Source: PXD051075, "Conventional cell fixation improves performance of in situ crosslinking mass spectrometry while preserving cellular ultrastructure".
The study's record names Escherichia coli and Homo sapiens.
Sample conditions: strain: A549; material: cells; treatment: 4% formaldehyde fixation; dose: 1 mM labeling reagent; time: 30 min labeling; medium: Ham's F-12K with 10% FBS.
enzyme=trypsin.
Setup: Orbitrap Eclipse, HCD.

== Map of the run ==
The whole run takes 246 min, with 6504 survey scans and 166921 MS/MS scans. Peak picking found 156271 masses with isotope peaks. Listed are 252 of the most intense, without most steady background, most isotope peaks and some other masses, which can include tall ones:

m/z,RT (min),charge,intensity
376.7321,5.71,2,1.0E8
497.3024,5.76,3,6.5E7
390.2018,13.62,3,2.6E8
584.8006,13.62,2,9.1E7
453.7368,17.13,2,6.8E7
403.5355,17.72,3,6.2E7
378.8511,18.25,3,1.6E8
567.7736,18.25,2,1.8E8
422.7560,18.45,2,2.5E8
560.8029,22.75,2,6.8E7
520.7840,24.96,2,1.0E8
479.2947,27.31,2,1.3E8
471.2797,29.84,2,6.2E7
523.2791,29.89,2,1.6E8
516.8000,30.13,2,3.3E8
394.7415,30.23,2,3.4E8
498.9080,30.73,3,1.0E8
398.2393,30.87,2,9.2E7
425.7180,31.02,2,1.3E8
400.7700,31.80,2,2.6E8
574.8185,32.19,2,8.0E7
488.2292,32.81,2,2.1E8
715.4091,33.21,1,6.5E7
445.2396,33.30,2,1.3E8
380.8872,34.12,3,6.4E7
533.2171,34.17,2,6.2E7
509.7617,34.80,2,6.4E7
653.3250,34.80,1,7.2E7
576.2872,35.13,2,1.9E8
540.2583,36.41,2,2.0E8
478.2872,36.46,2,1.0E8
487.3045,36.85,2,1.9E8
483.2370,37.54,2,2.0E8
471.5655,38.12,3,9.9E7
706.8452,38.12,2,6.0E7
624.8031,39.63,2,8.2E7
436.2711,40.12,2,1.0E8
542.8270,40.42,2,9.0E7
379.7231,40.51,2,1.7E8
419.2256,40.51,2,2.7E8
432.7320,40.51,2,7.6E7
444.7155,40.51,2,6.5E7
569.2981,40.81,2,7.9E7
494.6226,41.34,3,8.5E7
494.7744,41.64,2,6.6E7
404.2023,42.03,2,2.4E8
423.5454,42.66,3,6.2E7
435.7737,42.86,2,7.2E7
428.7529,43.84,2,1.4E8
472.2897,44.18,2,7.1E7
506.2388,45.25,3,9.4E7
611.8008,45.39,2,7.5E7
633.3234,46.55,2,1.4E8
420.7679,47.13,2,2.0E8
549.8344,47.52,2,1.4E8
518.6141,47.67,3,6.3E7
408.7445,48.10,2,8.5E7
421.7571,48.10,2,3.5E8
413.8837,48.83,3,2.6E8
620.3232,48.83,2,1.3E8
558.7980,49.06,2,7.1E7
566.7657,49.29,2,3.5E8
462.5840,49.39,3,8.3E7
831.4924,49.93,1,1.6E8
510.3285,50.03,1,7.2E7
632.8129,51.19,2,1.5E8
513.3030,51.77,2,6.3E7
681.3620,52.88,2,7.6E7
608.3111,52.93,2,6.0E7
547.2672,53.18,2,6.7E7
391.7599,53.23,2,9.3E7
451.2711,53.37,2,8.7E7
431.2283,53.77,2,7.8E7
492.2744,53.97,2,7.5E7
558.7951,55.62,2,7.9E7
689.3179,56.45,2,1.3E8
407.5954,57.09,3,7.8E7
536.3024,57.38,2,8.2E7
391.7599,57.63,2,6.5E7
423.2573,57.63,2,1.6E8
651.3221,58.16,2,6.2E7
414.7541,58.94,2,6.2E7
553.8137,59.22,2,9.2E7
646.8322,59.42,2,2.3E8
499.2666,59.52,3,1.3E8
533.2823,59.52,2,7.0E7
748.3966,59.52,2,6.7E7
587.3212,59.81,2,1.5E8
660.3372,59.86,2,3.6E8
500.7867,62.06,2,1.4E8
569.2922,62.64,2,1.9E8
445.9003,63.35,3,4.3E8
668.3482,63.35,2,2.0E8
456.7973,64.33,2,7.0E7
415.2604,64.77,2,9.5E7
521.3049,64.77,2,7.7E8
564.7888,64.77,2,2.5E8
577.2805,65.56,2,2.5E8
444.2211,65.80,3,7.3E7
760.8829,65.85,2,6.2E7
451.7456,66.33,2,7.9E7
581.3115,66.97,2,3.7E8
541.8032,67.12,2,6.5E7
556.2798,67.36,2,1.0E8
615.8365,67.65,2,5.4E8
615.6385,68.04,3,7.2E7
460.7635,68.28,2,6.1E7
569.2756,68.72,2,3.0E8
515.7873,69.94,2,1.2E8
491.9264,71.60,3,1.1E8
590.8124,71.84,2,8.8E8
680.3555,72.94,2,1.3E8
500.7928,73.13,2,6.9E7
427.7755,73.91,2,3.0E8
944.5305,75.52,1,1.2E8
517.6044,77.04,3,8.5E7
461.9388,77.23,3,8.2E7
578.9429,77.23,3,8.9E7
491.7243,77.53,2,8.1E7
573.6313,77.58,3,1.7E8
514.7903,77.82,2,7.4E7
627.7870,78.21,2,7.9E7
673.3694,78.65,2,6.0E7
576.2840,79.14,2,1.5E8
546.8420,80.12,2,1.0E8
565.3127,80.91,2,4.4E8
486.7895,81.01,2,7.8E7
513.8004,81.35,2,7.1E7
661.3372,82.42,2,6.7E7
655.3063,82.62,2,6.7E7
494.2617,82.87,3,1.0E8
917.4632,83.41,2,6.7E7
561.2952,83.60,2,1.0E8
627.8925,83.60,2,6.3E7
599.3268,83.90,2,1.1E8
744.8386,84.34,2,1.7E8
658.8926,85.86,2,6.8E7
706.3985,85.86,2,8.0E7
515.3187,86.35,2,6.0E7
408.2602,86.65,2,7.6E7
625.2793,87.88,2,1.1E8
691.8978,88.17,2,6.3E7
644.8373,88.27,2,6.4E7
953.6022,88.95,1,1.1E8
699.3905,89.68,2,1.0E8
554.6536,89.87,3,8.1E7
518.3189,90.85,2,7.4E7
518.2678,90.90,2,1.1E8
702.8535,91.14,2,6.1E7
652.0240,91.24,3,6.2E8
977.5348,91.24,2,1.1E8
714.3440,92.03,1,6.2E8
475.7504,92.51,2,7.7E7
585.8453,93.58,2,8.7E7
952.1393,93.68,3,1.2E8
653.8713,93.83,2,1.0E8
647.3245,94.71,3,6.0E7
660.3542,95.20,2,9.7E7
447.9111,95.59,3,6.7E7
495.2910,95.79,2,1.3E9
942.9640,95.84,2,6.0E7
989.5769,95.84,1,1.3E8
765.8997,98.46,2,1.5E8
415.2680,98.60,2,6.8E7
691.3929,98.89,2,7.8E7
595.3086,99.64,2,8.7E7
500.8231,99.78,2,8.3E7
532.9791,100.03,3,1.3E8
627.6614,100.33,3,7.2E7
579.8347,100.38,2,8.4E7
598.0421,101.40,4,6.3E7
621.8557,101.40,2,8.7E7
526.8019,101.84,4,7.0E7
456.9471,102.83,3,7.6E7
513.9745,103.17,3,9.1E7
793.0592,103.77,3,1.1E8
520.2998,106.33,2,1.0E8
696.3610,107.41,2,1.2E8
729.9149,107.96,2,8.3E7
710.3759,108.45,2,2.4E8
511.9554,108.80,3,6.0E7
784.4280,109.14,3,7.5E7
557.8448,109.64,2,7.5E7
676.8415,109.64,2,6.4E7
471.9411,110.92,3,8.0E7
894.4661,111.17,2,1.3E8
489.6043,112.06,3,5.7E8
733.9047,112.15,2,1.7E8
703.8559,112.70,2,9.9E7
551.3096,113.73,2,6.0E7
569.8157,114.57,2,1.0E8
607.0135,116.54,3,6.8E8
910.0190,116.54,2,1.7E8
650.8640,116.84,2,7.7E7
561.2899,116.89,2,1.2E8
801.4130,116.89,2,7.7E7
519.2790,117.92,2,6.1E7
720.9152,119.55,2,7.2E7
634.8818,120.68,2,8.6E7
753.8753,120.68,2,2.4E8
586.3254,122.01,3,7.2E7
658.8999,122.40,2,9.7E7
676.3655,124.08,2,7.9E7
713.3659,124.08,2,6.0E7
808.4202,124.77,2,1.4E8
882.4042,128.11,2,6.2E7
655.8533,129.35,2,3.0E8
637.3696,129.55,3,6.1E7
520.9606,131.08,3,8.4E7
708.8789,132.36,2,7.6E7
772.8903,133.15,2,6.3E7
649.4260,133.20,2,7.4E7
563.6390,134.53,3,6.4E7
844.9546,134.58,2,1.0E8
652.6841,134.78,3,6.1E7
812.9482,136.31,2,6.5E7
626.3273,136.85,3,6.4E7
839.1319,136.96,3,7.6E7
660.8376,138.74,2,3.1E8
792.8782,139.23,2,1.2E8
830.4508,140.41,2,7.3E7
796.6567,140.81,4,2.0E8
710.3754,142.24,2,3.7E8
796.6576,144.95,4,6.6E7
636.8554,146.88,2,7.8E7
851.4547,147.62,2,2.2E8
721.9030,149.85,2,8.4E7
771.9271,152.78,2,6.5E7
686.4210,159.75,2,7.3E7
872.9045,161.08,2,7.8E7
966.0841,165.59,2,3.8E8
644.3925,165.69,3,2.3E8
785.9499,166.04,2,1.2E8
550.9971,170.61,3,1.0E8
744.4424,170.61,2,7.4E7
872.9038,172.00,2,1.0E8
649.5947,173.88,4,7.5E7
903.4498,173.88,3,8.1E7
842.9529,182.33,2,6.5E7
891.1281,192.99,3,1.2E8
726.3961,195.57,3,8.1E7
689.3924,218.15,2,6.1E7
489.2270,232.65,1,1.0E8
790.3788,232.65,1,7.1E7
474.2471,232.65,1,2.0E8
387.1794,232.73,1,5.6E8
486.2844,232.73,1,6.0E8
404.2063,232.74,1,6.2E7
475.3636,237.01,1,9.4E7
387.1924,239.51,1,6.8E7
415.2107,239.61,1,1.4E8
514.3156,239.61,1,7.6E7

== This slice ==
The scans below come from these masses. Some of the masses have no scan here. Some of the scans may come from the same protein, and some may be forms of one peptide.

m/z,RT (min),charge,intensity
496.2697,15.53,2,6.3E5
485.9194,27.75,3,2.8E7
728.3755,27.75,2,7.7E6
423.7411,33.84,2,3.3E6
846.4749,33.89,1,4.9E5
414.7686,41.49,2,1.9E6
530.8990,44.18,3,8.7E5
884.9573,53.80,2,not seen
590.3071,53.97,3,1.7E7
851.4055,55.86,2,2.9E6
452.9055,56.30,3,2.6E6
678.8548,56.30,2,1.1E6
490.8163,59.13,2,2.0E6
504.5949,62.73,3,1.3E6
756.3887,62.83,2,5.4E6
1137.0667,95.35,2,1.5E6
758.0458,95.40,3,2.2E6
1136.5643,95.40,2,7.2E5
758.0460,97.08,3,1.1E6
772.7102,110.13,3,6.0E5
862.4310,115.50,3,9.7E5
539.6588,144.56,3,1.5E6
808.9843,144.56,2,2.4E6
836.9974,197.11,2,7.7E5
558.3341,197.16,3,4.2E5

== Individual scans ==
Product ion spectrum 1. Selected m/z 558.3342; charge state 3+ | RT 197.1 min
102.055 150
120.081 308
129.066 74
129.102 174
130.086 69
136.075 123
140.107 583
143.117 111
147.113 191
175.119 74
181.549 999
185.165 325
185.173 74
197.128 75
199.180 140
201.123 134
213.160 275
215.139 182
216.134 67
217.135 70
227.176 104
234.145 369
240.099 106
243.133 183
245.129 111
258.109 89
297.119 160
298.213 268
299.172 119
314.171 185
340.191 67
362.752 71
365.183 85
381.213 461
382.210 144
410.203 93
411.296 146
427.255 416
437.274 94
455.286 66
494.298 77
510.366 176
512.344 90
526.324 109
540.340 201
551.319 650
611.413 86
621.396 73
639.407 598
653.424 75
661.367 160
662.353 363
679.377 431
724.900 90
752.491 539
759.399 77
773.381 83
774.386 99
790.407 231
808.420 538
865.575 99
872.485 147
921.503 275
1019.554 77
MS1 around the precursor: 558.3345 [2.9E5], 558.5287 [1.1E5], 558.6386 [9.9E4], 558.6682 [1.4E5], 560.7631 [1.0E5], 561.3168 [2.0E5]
Matched peaks: E immonium = 102.055, F immonium = 120.081, y1-H2O = 129.102, y1-NH3 = 130.086, y1 = 147.113, a2 = 185.165, internal-LL-CO = 199.180, b2 = 213.160, internal-EI-CO = 215.139, y2-H2O = 216.134, internal-LL = 227.176, y2 = 234.145, internal-EQ-H2O = 240.099, internal-EI = 243.133, internal-EQ = 258.109, internal-LK(+56.03) = 298.213, internal-QGL = 299.172, internal-K(+56.03)E = 314.171, y6²⁺ = 340.191, y3 = 381.213, internal-LLK(+56.03) = 411.296, internal-LK(+56.03)E = 427.255, y4 = 494.298, b4 = 510.366, internal-LLK(+56.03)E = 540.340, y5 = 551.319, a5 = 611.413, b5-H2O = 621.396, b5 = 639.407, y6-H2O = 661.367, y6-NH3 = 662.353, y6 = 679.377, b6 = 752.491, y7-H2O = 790.407, y7 = 808.420, b7 = 865.575, y8 = 921.503
Likeliest peptide: VLLK(+56.03)EILEQGLFSK (90%)
Protein: Protein HTATIP2 (HTATIP2, Q9BUP3)

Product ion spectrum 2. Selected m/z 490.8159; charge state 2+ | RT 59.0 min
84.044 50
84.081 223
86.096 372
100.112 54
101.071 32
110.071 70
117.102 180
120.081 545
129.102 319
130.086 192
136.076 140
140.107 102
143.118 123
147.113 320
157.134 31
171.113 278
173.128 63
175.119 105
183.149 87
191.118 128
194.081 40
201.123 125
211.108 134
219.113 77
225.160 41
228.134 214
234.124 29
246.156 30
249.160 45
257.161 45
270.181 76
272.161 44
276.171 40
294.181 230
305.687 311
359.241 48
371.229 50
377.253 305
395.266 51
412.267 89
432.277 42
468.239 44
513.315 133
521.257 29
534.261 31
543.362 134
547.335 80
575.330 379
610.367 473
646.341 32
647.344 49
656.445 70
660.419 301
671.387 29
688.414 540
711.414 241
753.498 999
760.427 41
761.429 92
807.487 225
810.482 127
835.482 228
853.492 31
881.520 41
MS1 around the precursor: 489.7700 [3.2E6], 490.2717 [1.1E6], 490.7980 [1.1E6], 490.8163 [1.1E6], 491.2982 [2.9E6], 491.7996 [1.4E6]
Matched peaks: Q-NH3 immonium = 84.044, L/I immonium = 86.096, Q immonium = 101.071, y1 = 175.119, b2-NH3 = 211.108, b2 = 228.134, y2 = 246.156, y3 = 359.241, y6²⁺ = 377.253, internal-PIK(+56.03) = 395.266, y4 = 543.362, y5 = 656.445, y6 = 753.498
Likeliest peptide: VQPIK(+56.03)LAR (90%)
Protein: Small ribosomal subunit protein eS28 (RPS28, P62857)

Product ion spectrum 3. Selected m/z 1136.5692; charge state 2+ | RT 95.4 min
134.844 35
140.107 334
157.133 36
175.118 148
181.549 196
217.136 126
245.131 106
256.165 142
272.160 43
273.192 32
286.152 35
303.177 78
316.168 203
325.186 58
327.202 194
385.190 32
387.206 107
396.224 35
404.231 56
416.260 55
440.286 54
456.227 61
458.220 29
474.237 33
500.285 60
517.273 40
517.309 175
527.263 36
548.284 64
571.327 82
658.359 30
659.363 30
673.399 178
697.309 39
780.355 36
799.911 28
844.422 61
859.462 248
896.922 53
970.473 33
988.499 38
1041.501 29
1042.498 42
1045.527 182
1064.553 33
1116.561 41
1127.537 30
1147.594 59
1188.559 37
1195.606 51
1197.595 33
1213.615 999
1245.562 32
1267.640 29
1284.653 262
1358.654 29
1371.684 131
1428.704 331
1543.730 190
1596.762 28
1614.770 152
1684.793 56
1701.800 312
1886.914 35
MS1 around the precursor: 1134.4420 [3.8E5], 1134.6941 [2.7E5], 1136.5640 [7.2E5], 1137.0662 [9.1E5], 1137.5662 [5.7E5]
Matched peaks: y1 = 175.118, a2 = 217.136, b2 = 245.131, internal-AK(+56.03) = 256.165, internal-K(+56.03)S = 272.160, y2-NH3 = 286.152, y2 = 303.177, b3 = 316.168, internal-AAK(+56.03) = 327.202, b4 = 387.206, y3 = 416.260, internal-LAAK(+56.03) = 440.286, internal-K(+56.03)SAD = 458.220, y4-NH3 = 500.285, y4 = 517.309, b5 = 571.327, b6 = 658.359, y6 = 673.399, b8 = 844.422, y8 = 859.462, b10-H2O = 970.473, y9 = 988.499, b11-H2O = 1041.501, y10 = 1045.527, y11 = 1116.561, y12-H2O = 1195.606, y12 = 1213.615, y13 = 1284.653, y14 = 1371.684, y15 = 1428.704, y16 = 1543.730, y17-H2O = 1596.762, y17 = 1614.770, y18 = 1701.800
Likeliest peptide: MLAAK(+56.03)SADGSAPAGEGEGVTLQR (90%)
Protein: Large neutral amino acids transporter small subunit 1 (SLC7A5, Q01650)

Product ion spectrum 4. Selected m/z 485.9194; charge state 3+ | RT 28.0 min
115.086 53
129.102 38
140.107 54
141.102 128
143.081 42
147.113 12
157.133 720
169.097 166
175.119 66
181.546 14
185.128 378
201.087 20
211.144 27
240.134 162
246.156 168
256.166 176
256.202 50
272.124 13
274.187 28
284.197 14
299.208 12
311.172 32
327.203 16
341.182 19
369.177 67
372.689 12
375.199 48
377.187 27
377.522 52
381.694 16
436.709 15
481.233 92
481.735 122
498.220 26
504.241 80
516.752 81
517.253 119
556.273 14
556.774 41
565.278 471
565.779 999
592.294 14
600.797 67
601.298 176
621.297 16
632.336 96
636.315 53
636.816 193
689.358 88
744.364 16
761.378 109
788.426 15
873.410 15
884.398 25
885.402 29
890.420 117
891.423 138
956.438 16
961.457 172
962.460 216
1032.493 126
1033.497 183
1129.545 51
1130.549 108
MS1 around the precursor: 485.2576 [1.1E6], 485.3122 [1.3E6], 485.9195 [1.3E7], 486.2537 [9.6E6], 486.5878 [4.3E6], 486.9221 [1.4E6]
Matched peaks: internal-AA-CO = 115.086, internal-AP-CO = 141.102, internal-AA = 143.081, a2 = 157.133, internal-AP = 169.097, y1 = 175.119, b2 = 185.128, internal-AE = 201.087, internal-AAP = 240.134, y2 = 246.156, b3 = 256.166, internal-AAE = 272.124, a4 = 299.208, internal-AAPA = 311.172, b4 = 327.203, internal-PAAE = 369.177, y3 = 375.199, y7-H2O²⁺ = 436.709, y8²⁺ = 481.233, internal-PAAEE = 498.220, y4 = 504.241, y9²⁺ = 516.752, y10-H2O²⁺ = 556.273, y10²⁺ = 565.278, y11²⁺ = 600.797, y5 = 632.336, y12²⁺ = 636.315, y6 = 761.378, y7 = 890.420, y8 = 961.457, y9 = 1032.493, y10 = 1129.545
Likeliest peptide: ALAAPAAEEKEEAR (99%)
Protein: Large neutral amino acids transporter small subunit 1 (SLC7A5, Q01650)

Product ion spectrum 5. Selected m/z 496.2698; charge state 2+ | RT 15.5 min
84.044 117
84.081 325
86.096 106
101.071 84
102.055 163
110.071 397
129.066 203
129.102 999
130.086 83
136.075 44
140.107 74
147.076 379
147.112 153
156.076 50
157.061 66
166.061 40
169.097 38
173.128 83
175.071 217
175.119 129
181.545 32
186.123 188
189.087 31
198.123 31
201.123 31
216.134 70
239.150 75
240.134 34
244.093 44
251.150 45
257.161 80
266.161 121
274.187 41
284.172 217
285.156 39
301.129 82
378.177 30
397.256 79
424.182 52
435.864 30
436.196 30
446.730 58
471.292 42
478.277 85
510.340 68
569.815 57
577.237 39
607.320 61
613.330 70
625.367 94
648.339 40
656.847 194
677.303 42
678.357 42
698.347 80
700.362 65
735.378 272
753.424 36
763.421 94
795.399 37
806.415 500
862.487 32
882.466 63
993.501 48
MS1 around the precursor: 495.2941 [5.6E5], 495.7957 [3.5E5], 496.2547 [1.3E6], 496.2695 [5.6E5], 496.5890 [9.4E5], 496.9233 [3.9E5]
Matched peaks: E-H2O immonium = 84.044, K-NH3 immonium = 84.081, E immonium = 102.055, b2-NH3 = 169.097, y1 = 175.119, b2 = 186.123, b3-H2O = 239.150, b3-NH3 = 240.134, b3 = 257.161, y2 = 274.187, y4 = 478.277, y5 = 607.320, y6 = 678.357, y7 = 735.378, y8 = 806.415
Likeliest peptide: GKAGAEGFVR (99%)
Protein: Protein HTATIP2 (HTATIP2, Q9BUP3)
Probably co-isolated: SSSSKQEQDLLHK, 3+, precursor 496.25. Ions: y1 = 147.112, b2 = 175.071, y2 = 284.172, y3 = 397.256, y4 = 510.340, y5 = 625.367, y6 = 753.424, y7 = 882.466

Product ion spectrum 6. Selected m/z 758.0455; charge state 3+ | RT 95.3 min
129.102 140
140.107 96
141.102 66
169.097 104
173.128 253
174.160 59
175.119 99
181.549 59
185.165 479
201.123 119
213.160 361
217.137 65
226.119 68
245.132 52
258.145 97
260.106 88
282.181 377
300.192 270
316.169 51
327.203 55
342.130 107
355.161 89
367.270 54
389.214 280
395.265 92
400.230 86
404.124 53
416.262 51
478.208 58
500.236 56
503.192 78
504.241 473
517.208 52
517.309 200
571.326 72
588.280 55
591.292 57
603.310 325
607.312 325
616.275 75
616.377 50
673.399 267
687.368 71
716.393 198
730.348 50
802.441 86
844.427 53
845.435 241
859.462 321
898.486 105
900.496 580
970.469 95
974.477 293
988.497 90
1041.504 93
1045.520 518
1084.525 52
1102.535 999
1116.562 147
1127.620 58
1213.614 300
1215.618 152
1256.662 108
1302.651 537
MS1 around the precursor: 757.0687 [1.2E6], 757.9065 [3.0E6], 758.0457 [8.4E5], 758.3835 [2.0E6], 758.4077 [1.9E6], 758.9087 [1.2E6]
Same neutral mass as scan 3, at another charge and at about the same time. The peaks in common include that scan's y3, y4, y6, y8, y9, y10, y11 and y12.
Matched peaks: y1 = 175.119, a2 = 217.137, internal-PAG = 226.119, b2 = 245.132, internal-GVT = 258.145, b3 = 316.169, internal-AAK(+56.03) = 327.203, internal-PAGE = 355.161, y3 = 416.262, y4 = 517.309, b5 = 571.326, y12²⁺ = 607.312, y5 = 616.377, y6 = 673.399, y7 = 802.441, b8 = 844.427, y8 = 859.462, b10-H2O = 970.469, y9 = 988.497, b11-H2O = 1041.504, y10 = 1045.520, y11 = 1116.562, y12 = 1213.614
Likeliest peptide: MLAAK(+56.03)SADGSAPAGEGEGVTLQR (90%)
Protein: Large neutral amino acids transporter small subunit 1 (SLC7A5, Q01650)

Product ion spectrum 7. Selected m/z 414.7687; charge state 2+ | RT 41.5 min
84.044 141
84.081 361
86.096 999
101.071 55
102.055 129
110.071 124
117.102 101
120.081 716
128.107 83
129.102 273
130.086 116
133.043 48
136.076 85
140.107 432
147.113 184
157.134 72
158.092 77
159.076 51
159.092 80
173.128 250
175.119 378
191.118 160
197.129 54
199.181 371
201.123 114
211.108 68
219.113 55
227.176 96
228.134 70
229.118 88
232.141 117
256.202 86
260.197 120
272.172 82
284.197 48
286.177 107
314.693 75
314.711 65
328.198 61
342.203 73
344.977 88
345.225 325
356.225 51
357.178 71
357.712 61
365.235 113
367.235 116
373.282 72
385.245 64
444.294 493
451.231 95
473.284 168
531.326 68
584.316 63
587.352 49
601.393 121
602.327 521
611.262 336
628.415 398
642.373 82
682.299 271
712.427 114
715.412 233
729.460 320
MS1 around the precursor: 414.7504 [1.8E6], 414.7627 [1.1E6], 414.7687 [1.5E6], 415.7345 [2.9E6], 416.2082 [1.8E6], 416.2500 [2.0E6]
Matched peaks: L/I immonium = 86.096, y1-NH3 = 158.092, a2 = 173.128, y1 = 175.119, b2 = 201.123, y2 = 232.141, y5²⁺ = 314.711, y3-NH3 = 328.198, y3 = 345.225, y6²⁺ = 365.235, b3-H2O = 367.235, b3 = 385.245, y4 = 444.294, y5 = 628.415, y6 = 729.460
Likeliest peptide: VTK(+56.03)VLGR (90%)
Protein: Small ribosomal subunit protein eS28 (RPS28, P62857)

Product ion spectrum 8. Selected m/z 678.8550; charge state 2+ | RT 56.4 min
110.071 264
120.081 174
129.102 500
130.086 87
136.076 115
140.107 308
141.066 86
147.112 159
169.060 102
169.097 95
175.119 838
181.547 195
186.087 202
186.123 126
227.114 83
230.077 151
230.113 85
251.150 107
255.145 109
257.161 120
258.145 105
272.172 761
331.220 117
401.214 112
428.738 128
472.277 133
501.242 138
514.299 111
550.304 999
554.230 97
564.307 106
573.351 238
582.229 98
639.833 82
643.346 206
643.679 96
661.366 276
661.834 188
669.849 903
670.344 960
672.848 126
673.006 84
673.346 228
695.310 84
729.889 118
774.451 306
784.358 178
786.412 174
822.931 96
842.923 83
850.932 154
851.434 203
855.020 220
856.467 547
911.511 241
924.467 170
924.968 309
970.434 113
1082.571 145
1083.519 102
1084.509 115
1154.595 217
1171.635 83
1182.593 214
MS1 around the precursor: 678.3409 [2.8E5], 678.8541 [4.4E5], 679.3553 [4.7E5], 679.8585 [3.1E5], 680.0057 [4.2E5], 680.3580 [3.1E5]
Matched peaks: y1 = 175.119, a2 = 230.113, y2-NH3 = 257.161, y7²⁺ = 428.738, b4 = 501.242, y9²⁺ = 550.304, y4 = 573.351, p-H2O²⁺ = 669.849, p-NH3²⁺ = 670.344, b7 = 784.358, y7 = 856.467, b8 = 970.434, y9-NH3 = 1082.571, b9 = 1083.519, a10 = 1154.595, b10 = 1182.593
Likeliest peptide: QESRPGEWLVR (99%)
Protein: Protein HTATIP2 (HTATIP2, Q9BUP3)

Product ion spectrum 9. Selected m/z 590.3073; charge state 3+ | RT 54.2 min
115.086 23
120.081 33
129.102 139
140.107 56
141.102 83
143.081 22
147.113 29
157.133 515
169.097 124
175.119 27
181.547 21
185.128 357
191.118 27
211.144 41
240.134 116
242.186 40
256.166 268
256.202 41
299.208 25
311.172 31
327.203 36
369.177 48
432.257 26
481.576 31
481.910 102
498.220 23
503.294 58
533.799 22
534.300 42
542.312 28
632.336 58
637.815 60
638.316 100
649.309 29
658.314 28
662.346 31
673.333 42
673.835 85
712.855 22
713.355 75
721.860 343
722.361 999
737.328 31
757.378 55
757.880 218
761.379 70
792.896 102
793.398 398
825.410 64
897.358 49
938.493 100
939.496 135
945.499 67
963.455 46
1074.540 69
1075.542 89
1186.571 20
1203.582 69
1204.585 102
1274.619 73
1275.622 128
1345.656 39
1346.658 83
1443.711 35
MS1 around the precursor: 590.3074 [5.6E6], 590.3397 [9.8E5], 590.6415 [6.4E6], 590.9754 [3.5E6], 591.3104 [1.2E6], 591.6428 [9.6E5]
Compared with scan 4, the neutral mass is about 313.16 Da heavier. Recurring here: that scan's b2, b3 and b4. Moved by the same mass, divided by the ion's charge: that scan's y5 to 945.499 (y7 here), y6 to 1074.540 (y8 here), y7 to 1203.582 (y9 here), y8 to 1274.619 (y10 here), y8²⁺ to 637.815 (y10²⁺ here).
Matched peaks: y1-H2O = 129.102, y1 = 147.113, a2 = 157.133, b2 = 185.128, internal-AAP = 240.134, b3 = 256.166, a4 = 299.208, internal-AAPA = 311.172, b4 = 327.203, internal-PAAE = 369.177, y3 = 432.257, internal-PAAEE = 498.220, y4 = 503.294, y5 = 632.336, y10²⁺ = 637.815, y11²⁺ = 673.333, y12-H2O²⁺ = 712.855, y12²⁺ = 721.860, y13²⁺ = 757.378, y6 = 761.379, y14²⁺ = 792.896, y7 = 945.499, y8 = 1074.540, y8+i = 1075.542, y9 = 1203.582, y9+i = 1204.585, y10 = 1274.619, y11 = 1345.656
Likeliest peptide: ALAAPAAEEK(+56.03)EEAREK (90%)
Protein: Large neutral amino acids transporter small subunit 1 (SLC7A5, Q01650)

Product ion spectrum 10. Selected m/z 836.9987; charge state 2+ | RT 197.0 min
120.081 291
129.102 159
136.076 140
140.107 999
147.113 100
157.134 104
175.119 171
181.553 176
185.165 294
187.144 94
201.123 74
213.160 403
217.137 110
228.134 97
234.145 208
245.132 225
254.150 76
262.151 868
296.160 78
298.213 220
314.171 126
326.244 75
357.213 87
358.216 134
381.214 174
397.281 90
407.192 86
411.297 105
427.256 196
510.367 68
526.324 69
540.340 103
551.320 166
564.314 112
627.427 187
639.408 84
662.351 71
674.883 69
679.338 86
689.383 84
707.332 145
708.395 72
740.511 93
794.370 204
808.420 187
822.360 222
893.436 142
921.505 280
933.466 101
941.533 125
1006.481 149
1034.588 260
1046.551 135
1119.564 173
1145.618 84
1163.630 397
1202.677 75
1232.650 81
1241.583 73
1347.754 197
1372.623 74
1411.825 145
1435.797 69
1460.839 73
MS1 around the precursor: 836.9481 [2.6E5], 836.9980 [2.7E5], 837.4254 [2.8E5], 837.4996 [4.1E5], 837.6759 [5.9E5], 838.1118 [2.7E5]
The same neutral mass as scan 1, in a different charge state and at about the same time. The peaks in common include scan 1's b4, b5, y1, y2, y3, y5, y7 and y8.
Matched peaks: F immonium = 120.081, y1-H2O = 129.102, y1 = 147.113, a2 = 185.165, b2 = 213.160, y2 = 234.145, b3 = 326.244, y3 = 381.214, internal-LLK(+56.03) = 411.297, internal-LK(+56.03)E = 427.256, b4 = 510.367, internal-LLK(+56.03)E = 540.340, y5 = 551.320, b5 = 639.408, y6-NH3 = 662.351, y7 = 808.420, y8 = 921.505, y9 = 1034.588, y10-H2O = 1145.618, y10 = 1163.630, y11 = 1347.754, y12 = 1460.839
Likeliest peptide: VLLK(+56.03)EILEQGLFSK (90%)
Protein: Protein HTATIP2 (HTATIP2, Q9BUP3)

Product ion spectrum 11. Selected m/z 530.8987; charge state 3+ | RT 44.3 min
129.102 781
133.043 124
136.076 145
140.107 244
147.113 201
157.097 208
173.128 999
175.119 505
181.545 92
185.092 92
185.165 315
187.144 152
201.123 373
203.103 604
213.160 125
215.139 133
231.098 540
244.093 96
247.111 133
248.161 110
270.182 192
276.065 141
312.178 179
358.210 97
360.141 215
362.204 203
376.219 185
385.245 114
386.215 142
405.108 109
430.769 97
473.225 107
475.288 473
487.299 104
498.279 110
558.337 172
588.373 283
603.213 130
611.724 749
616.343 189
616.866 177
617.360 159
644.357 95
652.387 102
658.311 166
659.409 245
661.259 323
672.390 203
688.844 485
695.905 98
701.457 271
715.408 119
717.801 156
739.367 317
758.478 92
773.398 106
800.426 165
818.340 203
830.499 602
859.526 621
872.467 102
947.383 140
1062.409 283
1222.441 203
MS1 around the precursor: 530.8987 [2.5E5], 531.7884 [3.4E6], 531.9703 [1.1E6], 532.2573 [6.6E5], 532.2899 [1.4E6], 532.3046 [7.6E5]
Matched peaks: a2 = 129.102, C(cam) immonium = 133.043, b2 = 157.097, y1 = 175.119, b3 = 270.182, y2 = 312.178, internal-C(+57.02)DE = 405.108, y4 = 498.279, y9-NH3²⁺ = 603.213, y9²⁺ = 611.724, y5 = 658.311, y10²⁺ = 661.259, y11²⁺ = 717.801, y6 = 818.340, y7 = 947.383, y8 = 1062.409, y9 = 1222.441
Likeliest peptide: GVLVC(+57.02)DEC(+57.02)C(+57.02)SVHR (99%)
Protein: ARF GTPase-activating protein GIT1 (GIT1, Q9Y2X7)

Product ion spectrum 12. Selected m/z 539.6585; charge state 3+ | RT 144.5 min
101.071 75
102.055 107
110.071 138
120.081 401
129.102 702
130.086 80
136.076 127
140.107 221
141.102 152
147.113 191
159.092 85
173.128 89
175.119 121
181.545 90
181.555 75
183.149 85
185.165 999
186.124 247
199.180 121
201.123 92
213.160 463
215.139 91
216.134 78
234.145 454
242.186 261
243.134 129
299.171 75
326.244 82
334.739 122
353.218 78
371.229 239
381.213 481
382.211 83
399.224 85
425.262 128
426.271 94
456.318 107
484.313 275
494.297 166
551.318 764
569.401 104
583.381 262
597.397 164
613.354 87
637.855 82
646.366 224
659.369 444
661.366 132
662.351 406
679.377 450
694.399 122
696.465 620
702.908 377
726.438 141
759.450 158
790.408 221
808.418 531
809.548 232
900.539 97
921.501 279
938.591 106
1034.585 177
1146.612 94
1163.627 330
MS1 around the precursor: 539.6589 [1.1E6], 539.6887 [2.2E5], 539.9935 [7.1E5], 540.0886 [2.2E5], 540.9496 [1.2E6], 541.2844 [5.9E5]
Compared with scan 1, this peptide measures about 56.03 Da lighter. The peaks in common include scan 1's y1, y2, y3, y4, y5, y6, y7 and y8. Shifted by that mass: that scan's b5 to 583.381, b6 to 696.465, b7 to 809.548.
Matched peaks: Q immonium = 101.071, E immonium = 102.055, F immonium = 120.081, y1-H2O = 129.102, y1-NH3 = 130.086, y1 = 147.113, a2 = 185.165, b2 = 213.160, internal-EI-CO = 215.139, y2-H2O = 216.134, y2 = 234.145, internal-LK = 242.186, internal-EI = 243.134, internal-QGL = 299.171, b3 = 326.244, internal-LKE-H2O = 353.218, internal-LKE = 371.229, y3 = 381.213, internal-LLKE = 484.313, y4 = 494.297, y5 = 551.318, b5 = 583.381, y11-NH3²⁺ = 637.855, y11²⁺ = 646.366, y6-H2O = 661.366, y6-NH3 = 662.351, y6 = 679.377, y12-NH3²⁺ = 694.399, b6 = 696.465, y12²⁺ = 702.908, y13²⁺ = 759.450, y7-H2O = 790.408, y7 = 808.418, b7 = 809.548, y8 = 921.501, b8 = 938.591, y9 = 1034.585, y10-NH3 = 1146.612, y10 = 1163.627
Likeliest peptide: VLLKEILEQGLFSK (99%)
Protein: Protein HTATIP2 (HTATIP2, Q9BUP3)

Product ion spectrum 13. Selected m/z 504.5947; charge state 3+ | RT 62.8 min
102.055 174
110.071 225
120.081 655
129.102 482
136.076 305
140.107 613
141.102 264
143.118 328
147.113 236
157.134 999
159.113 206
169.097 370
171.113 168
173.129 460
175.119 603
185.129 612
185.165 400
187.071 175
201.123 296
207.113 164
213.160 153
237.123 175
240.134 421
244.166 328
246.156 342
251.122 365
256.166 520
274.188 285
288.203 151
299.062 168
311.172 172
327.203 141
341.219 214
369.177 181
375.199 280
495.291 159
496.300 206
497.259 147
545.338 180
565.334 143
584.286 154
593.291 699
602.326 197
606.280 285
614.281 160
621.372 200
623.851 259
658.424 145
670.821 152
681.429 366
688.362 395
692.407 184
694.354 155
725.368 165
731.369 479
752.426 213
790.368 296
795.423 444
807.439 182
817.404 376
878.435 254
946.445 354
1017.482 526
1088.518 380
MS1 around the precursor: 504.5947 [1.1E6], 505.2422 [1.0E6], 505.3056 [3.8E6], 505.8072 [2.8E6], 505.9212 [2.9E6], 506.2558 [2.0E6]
Relative to scan 4, the neutral mass is about 56.03 Da heavier. Recurring here: that scan's b2, b3, b4, y1, y2 and y3. Moved by the same mass: that scan's y5 to 688.362, y6 to 817.404, y7 to 946.445, y8 to 1017.482, y9 to 1088.518.
Matched peaks: E immonium = 102.055, a2 = 157.134, y1 = 175.119, b2 = 185.129, internal-AAP = 240.134, y2 = 246.156, b3 = 256.166, internal-AAPA = 311.172, b4 = 327.203, internal-PAAE = 369.177, y3 = 375.199, b6 = 495.291, y10-H2O²⁺ = 584.286, y10²⁺ = 593.291, y5 = 688.362, y6 = 817.404, y7 = 946.445, y8 = 1017.482, y9 = 1088.518
Likeliest peptide: ALAAPAAEEK(+56.03)EEAR (90%)
Protein: Large neutral amino acids transporter small subunit 1 (SLC7A5, Q01650)

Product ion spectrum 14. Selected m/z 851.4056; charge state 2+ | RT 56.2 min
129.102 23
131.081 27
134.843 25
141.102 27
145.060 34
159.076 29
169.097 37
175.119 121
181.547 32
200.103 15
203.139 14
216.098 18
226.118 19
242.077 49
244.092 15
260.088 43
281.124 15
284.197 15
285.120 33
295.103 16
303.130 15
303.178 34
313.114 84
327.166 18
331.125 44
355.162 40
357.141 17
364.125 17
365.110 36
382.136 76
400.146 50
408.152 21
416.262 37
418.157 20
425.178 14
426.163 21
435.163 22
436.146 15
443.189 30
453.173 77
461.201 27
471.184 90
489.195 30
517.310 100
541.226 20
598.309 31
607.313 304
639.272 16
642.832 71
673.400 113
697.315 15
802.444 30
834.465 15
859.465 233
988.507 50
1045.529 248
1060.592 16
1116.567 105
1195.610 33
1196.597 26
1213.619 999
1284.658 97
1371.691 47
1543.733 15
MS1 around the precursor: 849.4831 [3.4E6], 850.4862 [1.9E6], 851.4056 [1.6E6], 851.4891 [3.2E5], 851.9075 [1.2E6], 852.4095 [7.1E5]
Relative to scan 6, this peptide measures about 570.32 Da lighter. Recurring here: scan 6's y6, y7, y8, y9, y10, y11, y12 and y12²⁺.
Matched peaks: a2 = 131.081, internal-AP-CO = 141.102, internal-GS = 145.060, b2 = 159.076, internal-AP = 169.097, y1 = 175.119, internal-GSA = 216.098, internal-PAG = 226.118, internal-DGS-H2O = 242.077, internal-ADG = 244.092, internal-DGS = 260.088, a4 = 303.130, y2 = 303.178, b4-H2O = 313.114, internal-SAPA = 327.166, b4 = 331.125, internal-PAGE = 355.162, b5-H2O = 400.146, y3 = 416.262, b5 = 418.157, a6 = 461.201, b6-H2O = 471.184, b6 = 489.195, y4 = 517.310, internal-PAGEGE = 541.226, y12-H2O²⁺ = 598.309, y12²⁺ = 607.313, b8-H2O = 639.272, y13²⁺ = 642.832, y6 = 673.400, y7 = 802.444, y8 = 859.465, y9 = 988.507, y10 = 1045.529, y11 = 1116.567, y12-H2O = 1195.610, y12-NH3 = 1196.597, y12 = 1213.619, y13 = 1284.658, y14 = 1371.691, y16 = 1543.733
Likeliest peptide: SADGSAPAGEGEGVTLQR (98%)
Protein: Large neutral amino acids transporter small subunit 1 (SLC7A5, Q01650)

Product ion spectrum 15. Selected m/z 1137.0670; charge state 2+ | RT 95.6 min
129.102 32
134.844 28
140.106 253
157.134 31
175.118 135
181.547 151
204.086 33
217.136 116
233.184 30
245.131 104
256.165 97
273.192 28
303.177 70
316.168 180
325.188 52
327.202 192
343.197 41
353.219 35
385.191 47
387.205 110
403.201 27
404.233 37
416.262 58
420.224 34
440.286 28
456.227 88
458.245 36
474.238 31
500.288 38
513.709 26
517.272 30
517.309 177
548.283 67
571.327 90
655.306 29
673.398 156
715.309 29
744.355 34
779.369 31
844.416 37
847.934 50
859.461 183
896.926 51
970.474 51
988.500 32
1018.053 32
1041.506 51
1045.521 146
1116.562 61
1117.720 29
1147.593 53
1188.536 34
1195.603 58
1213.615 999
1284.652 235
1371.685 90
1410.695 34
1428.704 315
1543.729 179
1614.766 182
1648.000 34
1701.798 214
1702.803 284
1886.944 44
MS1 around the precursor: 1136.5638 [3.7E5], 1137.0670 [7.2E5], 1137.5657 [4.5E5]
Matched peaks: y1 = 175.118, a2 = 217.136, b2 = 245.131, internal-AK(+56.03) = 256.165, y2 = 303.177, b3 = 316.168, internal-AK(+56.03)S-H2O = 325.188, internal-AAK(+56.03) = 327.202, internal-AK(+56.03)S = 343.197, b4 = 387.205, y3 = 416.262, internal-LAAK(+56.03) = 440.286, y4 = 517.309, b5 = 571.327, y6 = 673.398, b8 = 844.416, y8 = 859.461, y9 = 988.500, b11-H2O = 1041.506, y10 = 1045.521, y11 = 1116.562, y12-H2O = 1195.603, y12 = 1213.615, y13 = 1284.652, y14 = 1371.685, y15-H2O = 1410.695, y15 = 1428.704, y16 = 1543.729, y17 = 1614.766, y18 = 1701.798, y18+i = 1702.803
Likeliest peptide: MLAAK(+56.03)SADGSAPAGEGEGVTLQR selected as M+1 (90%)
Protein: Large neutral amino acids transporter small subunit 1 (SLC7A5, Q01650)

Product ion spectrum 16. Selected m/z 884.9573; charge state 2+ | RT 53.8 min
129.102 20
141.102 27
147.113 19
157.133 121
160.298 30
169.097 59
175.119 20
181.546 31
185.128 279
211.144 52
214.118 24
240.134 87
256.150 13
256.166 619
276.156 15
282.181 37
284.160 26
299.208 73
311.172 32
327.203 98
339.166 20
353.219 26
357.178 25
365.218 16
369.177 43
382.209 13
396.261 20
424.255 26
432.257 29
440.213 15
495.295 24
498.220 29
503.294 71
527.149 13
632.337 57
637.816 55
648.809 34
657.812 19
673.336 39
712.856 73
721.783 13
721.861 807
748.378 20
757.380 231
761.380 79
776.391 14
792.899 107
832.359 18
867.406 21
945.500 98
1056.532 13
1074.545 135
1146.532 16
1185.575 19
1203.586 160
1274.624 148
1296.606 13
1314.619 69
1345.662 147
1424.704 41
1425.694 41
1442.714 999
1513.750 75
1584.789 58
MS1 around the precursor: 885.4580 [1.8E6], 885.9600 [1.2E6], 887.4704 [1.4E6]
Same neutral mass as scan 9, in a different charge state and at about the same time. The peaks in common include that scan's y9, y10, y10²⁺, y11, y11²⁺, y12²⁺, y13²⁺ and y14²⁺.
Matched peaks: y1-H2O = 129.102, internal-AP-CO = 141.102, y1 = 147.113, a2 = 157.133, internal-AP = 169.097, b2 = 185.128, internal-AAP = 240.134, b3 = 256.166, y2 = 276.156, a4 = 299.208, internal-AAPA = 311.172, b4 = 327.203, internal-LAAP = 353.219, internal-PAAE = 369.177, a5 = 396.261, b5 = 424.255, y3 = 432.257, b6 = 495.295, internal-PAAEE = 498.220, y4 = 503.294, y5 = 632.337, y10²⁺ = 637.816, y11²⁺ = 673.336, y12-H2O²⁺ = 712.856, y12²⁺ = 721.861, y13-H2O²⁺ = 748.378, y13²⁺ = 757.380, y6 = 761.380, y14²⁺ = 792.899, y7 = 945.500, y8-H2O = 1056.532, y8 = 1074.545, y9-H2O = 1185.575, y9 = 1203.586, y10 = 1274.624, y11 = 1345.662, y12-H2O = 1424.704, y12-NH3 = 1425.694, y12 = 1442.714, y13 = 1513.750, y14 = 1584.789
Likeliest peptide: ALAAPAAEEK(+56.03)EEAREK (90%)
Protein: Large neutral amino acids transporter small subunit 1 (SLC7A5, Q01650)

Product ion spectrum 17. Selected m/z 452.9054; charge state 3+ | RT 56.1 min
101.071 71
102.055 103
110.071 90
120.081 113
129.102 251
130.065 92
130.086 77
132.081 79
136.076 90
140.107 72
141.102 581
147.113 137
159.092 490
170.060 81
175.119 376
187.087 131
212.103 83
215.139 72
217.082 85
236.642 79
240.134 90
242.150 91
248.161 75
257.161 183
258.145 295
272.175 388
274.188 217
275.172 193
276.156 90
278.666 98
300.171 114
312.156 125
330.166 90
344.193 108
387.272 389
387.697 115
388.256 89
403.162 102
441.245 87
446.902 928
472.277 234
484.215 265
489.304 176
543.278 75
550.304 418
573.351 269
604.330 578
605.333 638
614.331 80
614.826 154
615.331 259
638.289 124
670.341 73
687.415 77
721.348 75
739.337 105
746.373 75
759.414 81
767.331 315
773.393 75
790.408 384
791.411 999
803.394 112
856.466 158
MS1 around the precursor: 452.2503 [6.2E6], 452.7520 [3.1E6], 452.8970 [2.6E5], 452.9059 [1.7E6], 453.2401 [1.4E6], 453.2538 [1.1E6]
Same neutral mass as scan 8, at another charge and at about the same time. The peaks in common include that scan's y1, y4, y7 and y9²⁺.
Matched peaks: a1 = 101.071, E immonium = 102.055, W immonium = 159.092, y1 = 175.119, y2-NH3 = 257.161, y2 = 274.188, y4-NH3²⁺ = 278.666, y3 = 387.272, p-H2O³⁺ = 446.902, b4-NH3 = 484.215, y9²⁺ = 550.304, y4 = 573.351, y10²⁺ = 614.826, b6-NH3 = 638.289, y6 = 759.414, b7-NH3 = 767.331, y7 = 856.466
Likeliest peptide: QESRPGEWLVR (99%)
Protein: Protein HTATIP2 (HTATIP2, Q9BUP3)
Probably co-isolated: IWDTLQK, 2+, precursor 452.25. Ions: y1 = 147.113, y2 = 275.172, b2 = 300.171, y3 = 388.256, y4 = 489.304, y5 = 604.330, y6 = 790.408

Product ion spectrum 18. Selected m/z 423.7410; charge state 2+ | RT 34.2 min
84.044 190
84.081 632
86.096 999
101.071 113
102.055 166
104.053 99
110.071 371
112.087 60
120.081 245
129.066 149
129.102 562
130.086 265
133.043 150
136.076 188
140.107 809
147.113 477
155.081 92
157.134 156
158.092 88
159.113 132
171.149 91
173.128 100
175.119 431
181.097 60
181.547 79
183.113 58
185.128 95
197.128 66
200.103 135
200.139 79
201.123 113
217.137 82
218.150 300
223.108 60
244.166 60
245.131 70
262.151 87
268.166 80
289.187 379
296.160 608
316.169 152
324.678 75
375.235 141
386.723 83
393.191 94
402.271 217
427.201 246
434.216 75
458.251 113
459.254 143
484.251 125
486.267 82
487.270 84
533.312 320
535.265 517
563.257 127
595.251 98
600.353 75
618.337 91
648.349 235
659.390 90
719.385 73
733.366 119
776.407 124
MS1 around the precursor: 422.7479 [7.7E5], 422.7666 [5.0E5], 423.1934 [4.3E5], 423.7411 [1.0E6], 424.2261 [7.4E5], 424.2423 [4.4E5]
Matched peaks: E-H2O immonium = 84.044, K-NH3 immonium = 84.081, L/I immonium = 86.096, a1 = 102.055, M immonium = 104.053, y1-H2O = 129.102, y1-NH3 = 130.086, y1 = 147.113, y2-H2O = 200.139, y2-NH3 = 201.123, y2 = 218.150, y3 = 289.187, b2-H2O = 296.160, internal-MLA = 316.169, y4 = 402.271, b3-H2O = 427.201, y5 = 533.312
Likeliest peptide: EK(+56.03)MLAAK (90%)
Protein: Large neutral amino acids transporter small subunit 1 (SLC7A5, Q01650)

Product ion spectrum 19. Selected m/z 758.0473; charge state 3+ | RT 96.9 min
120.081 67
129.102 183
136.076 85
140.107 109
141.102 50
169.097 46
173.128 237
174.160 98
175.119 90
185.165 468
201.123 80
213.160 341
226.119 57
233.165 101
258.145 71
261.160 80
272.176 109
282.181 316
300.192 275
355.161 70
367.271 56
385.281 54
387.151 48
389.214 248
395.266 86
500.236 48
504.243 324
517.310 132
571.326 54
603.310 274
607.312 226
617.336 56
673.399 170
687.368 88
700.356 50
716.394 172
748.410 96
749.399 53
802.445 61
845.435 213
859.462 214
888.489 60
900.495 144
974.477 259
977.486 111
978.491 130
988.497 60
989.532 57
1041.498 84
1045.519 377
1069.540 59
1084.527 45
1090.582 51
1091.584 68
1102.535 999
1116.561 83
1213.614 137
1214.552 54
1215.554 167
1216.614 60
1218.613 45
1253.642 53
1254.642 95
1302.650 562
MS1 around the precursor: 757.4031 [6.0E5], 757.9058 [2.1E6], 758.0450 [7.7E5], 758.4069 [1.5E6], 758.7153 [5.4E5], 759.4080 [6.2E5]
Matched peaks: y1 = 175.119, y4 = 517.310, b5 = 571.326, y12²⁺ = 607.312, y6 = 673.399, y7 = 802.445, y8 = 859.462, y9 = 988.497, b11-H2O = 1041.498, y10 = 1045.519, y11 = 1116.561, y12 = 1213.614
Likeliest peptide: MLAAK(+56.03)SADGSAPAGEGEGVTLQR (40%); or anything else (60%)
Protein: Large neutral amino acids transporter small subunit 1 (SLC7A5, Q01650), if the peptide is right

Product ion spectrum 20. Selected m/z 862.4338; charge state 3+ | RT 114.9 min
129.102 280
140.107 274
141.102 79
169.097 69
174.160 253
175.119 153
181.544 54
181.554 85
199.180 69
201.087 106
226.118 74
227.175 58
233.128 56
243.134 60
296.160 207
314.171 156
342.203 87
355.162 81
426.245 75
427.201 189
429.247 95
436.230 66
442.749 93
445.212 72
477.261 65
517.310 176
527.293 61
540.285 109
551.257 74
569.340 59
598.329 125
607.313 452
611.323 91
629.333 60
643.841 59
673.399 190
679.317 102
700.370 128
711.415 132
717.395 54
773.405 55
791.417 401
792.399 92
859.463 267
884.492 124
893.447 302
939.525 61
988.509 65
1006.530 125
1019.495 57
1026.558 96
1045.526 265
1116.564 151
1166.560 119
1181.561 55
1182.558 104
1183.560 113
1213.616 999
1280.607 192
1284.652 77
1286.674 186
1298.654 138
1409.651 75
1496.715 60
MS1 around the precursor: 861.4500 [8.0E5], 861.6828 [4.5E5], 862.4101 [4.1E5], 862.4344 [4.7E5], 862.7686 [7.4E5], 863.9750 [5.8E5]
Compared with scan 3, the neutral mass is about 313.16 Da heavier. The peaks in common include scan 3's y4, y6, y8, y9, y10, y11, y12 and y13. Shifted by that mass: that scan's b3 to 629.333 (b5 here), b4 to 700.370 (b6 here), b5 to 884.492 (b7 here).
Matched peaks: internal-AP-CO = 141.102, internal-AP = 169.097, y1 = 175.119, internal-PAG = 226.118, b2-H2O = 296.160, b2 = 314.171, internal-PAGE = 355.162, b3-H2O = 427.201, b7²⁺ = 442.749, b3 = 445.212, b8-H2O²⁺ = 477.261, y4 = 517.310, b4-H2O = 540.285, y12²⁺ = 607.313, b5-H2O = 611.323, b5 = 629.333, y6 = 673.399, b6 = 700.370, y8 = 859.463, b7 = 884.492, y9 = 988.509, y10 = 1045.526, y11 = 1116.564, y12 = 1213.616, y13 = 1284.652
Likeliest peptide: EK(+56.03)MLAAK(+56.03)SADGSAPAGEGEGVTLQR (90%)
Protein: Large neutral amino acids transporter small subunit 1 (SLC7A5, Q01650)

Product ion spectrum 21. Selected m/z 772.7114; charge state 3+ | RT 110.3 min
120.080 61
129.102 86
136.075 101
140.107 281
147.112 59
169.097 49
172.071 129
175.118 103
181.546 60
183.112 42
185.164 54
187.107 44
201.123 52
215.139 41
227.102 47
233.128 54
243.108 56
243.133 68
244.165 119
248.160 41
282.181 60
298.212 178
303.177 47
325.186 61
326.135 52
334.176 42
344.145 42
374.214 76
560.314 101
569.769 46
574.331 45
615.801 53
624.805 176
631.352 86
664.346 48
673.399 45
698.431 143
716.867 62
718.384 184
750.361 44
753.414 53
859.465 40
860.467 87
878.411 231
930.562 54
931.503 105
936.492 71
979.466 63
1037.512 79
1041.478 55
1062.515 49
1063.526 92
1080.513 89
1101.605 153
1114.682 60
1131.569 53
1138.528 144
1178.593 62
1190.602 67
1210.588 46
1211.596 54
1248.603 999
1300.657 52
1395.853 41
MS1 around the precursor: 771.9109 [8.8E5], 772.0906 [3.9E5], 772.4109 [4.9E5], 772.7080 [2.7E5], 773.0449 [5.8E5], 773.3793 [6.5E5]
Matched peaks: F immonium = 120.080, Y immonium = 136.075, b2 = 172.071, y1 = 175.118, b3 = 243.108, y3 = 303.177, internal-PVQ = 325.186, y4 = 374.214, y6 = 560.314, y11²⁺ = 569.769, y7 = 631.352, y8 = 718.384, y9 = 878.411, y19²⁺ = 1037.512, y10 = 1041.478, y11 = 1138.528, b11 = 1178.593
Likeliest peptide: GNAPVQVHFLDPYC(+57.02)SASVAGAR (99%)
Protein: Rhophilin-2 (RHPN2, Q8IUC4)
Probably co-isolated: EVDVGLAADVGTLQR, 2+, precursor 771.91. Ions: b3 = 344.145, y5 = 574.331, y6 = 673.399, y8 = 859.465

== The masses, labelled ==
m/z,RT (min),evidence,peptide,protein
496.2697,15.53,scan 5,GKAGAEGFVR,HTATIP2
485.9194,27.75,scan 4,ALAAPAAEEKEEAR,SLC7A5
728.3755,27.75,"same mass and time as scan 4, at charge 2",ALAAPAAEEKEEAR,SLC7A5
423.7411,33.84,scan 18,EK(+56.03)MLAAK,SLC7A5
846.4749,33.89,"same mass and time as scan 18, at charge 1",EK(+56.03)MLAAK,SLC7A5
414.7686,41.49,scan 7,VTK(+56.03)VLGR,RPS28
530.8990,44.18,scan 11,GVLVC(+57.02)DEC(+57.02)C(+57.02)SVHR,GIT1
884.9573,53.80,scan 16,ALAAPAAEEK(+56.03)EEAREK,SLC7A5
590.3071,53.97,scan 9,ALAAPAAEEK(+56.03)EEAREK,SLC7A5
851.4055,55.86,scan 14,SADGSAPAGEGEGVTLQR,SLC7A5
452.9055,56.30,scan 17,QESRPGEWLVR,HTATIP2
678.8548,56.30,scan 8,QESRPGEWLVR,HTATIP2
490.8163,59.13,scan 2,VQPIK(+56.03)LAR,RPS28
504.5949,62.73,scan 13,ALAAPAAEEK(+56.03)EEAR,SLC7A5
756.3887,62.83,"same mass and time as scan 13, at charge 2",ALAAPAAEEK(+56.03)EEAR,SLC7A5
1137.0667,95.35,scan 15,MLAAK(+56.03)SADGSAPAGEGEGVTLQR selected as M+1,SLC7A5
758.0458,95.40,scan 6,MLAAK(+56.03)SADGSAPAGEGEGVTLQR,SLC7A5
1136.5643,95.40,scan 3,MLAAK(+56.03)SADGSAPAGEGEGVTLQR,SLC7A5
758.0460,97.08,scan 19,MLAAK(+56.03)SADGSAPAGEGEGVTLQR (only a guess),"SLC7A5, if the peptide is right"
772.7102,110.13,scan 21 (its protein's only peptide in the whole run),GNAPVQVHFLDPYC(+57.02)SASVAGAR,RHPN2 (rests on one peptide)
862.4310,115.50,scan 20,EK(+56.03)MLAAK(+56.03)SADGSAPAGEGEGVTLQR,SLC7A5
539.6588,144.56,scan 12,VLLKEILEQGLFSK,HTATIP2
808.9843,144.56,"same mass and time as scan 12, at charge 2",VLLKEILEQGLFSK,HTATIP2
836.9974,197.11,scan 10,VLLK(+56.03)EILEQGLFSK,HTATIP2
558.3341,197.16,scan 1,VLLK(+56.03)EILEQGLFSK,HTATIP2

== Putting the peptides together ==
- Scans 1, 5, 8, 10, 12 and 17: 3 peptides of Protein HTATIP2 (HTATIP2, Q9BUP3). These scans cover residues 33-46, 97-106 and 175-185 of its 242 residues.
- Scans 2 and 7: 2 peptides of Small ribosomal subunit protein eS28 (RPS28, P62857). These scans cover residues 6-20 of its 69 residues.
- Scans 3, 4, 6, 9, 13, 14, 15, 16, 18 and 20: 6 peptides of Large neutral amino acids transporter small subunit 1 (SLC7A5, Q01650). These scans cover residues 10-48 of its 507 residues. Scan 19 may belong here too.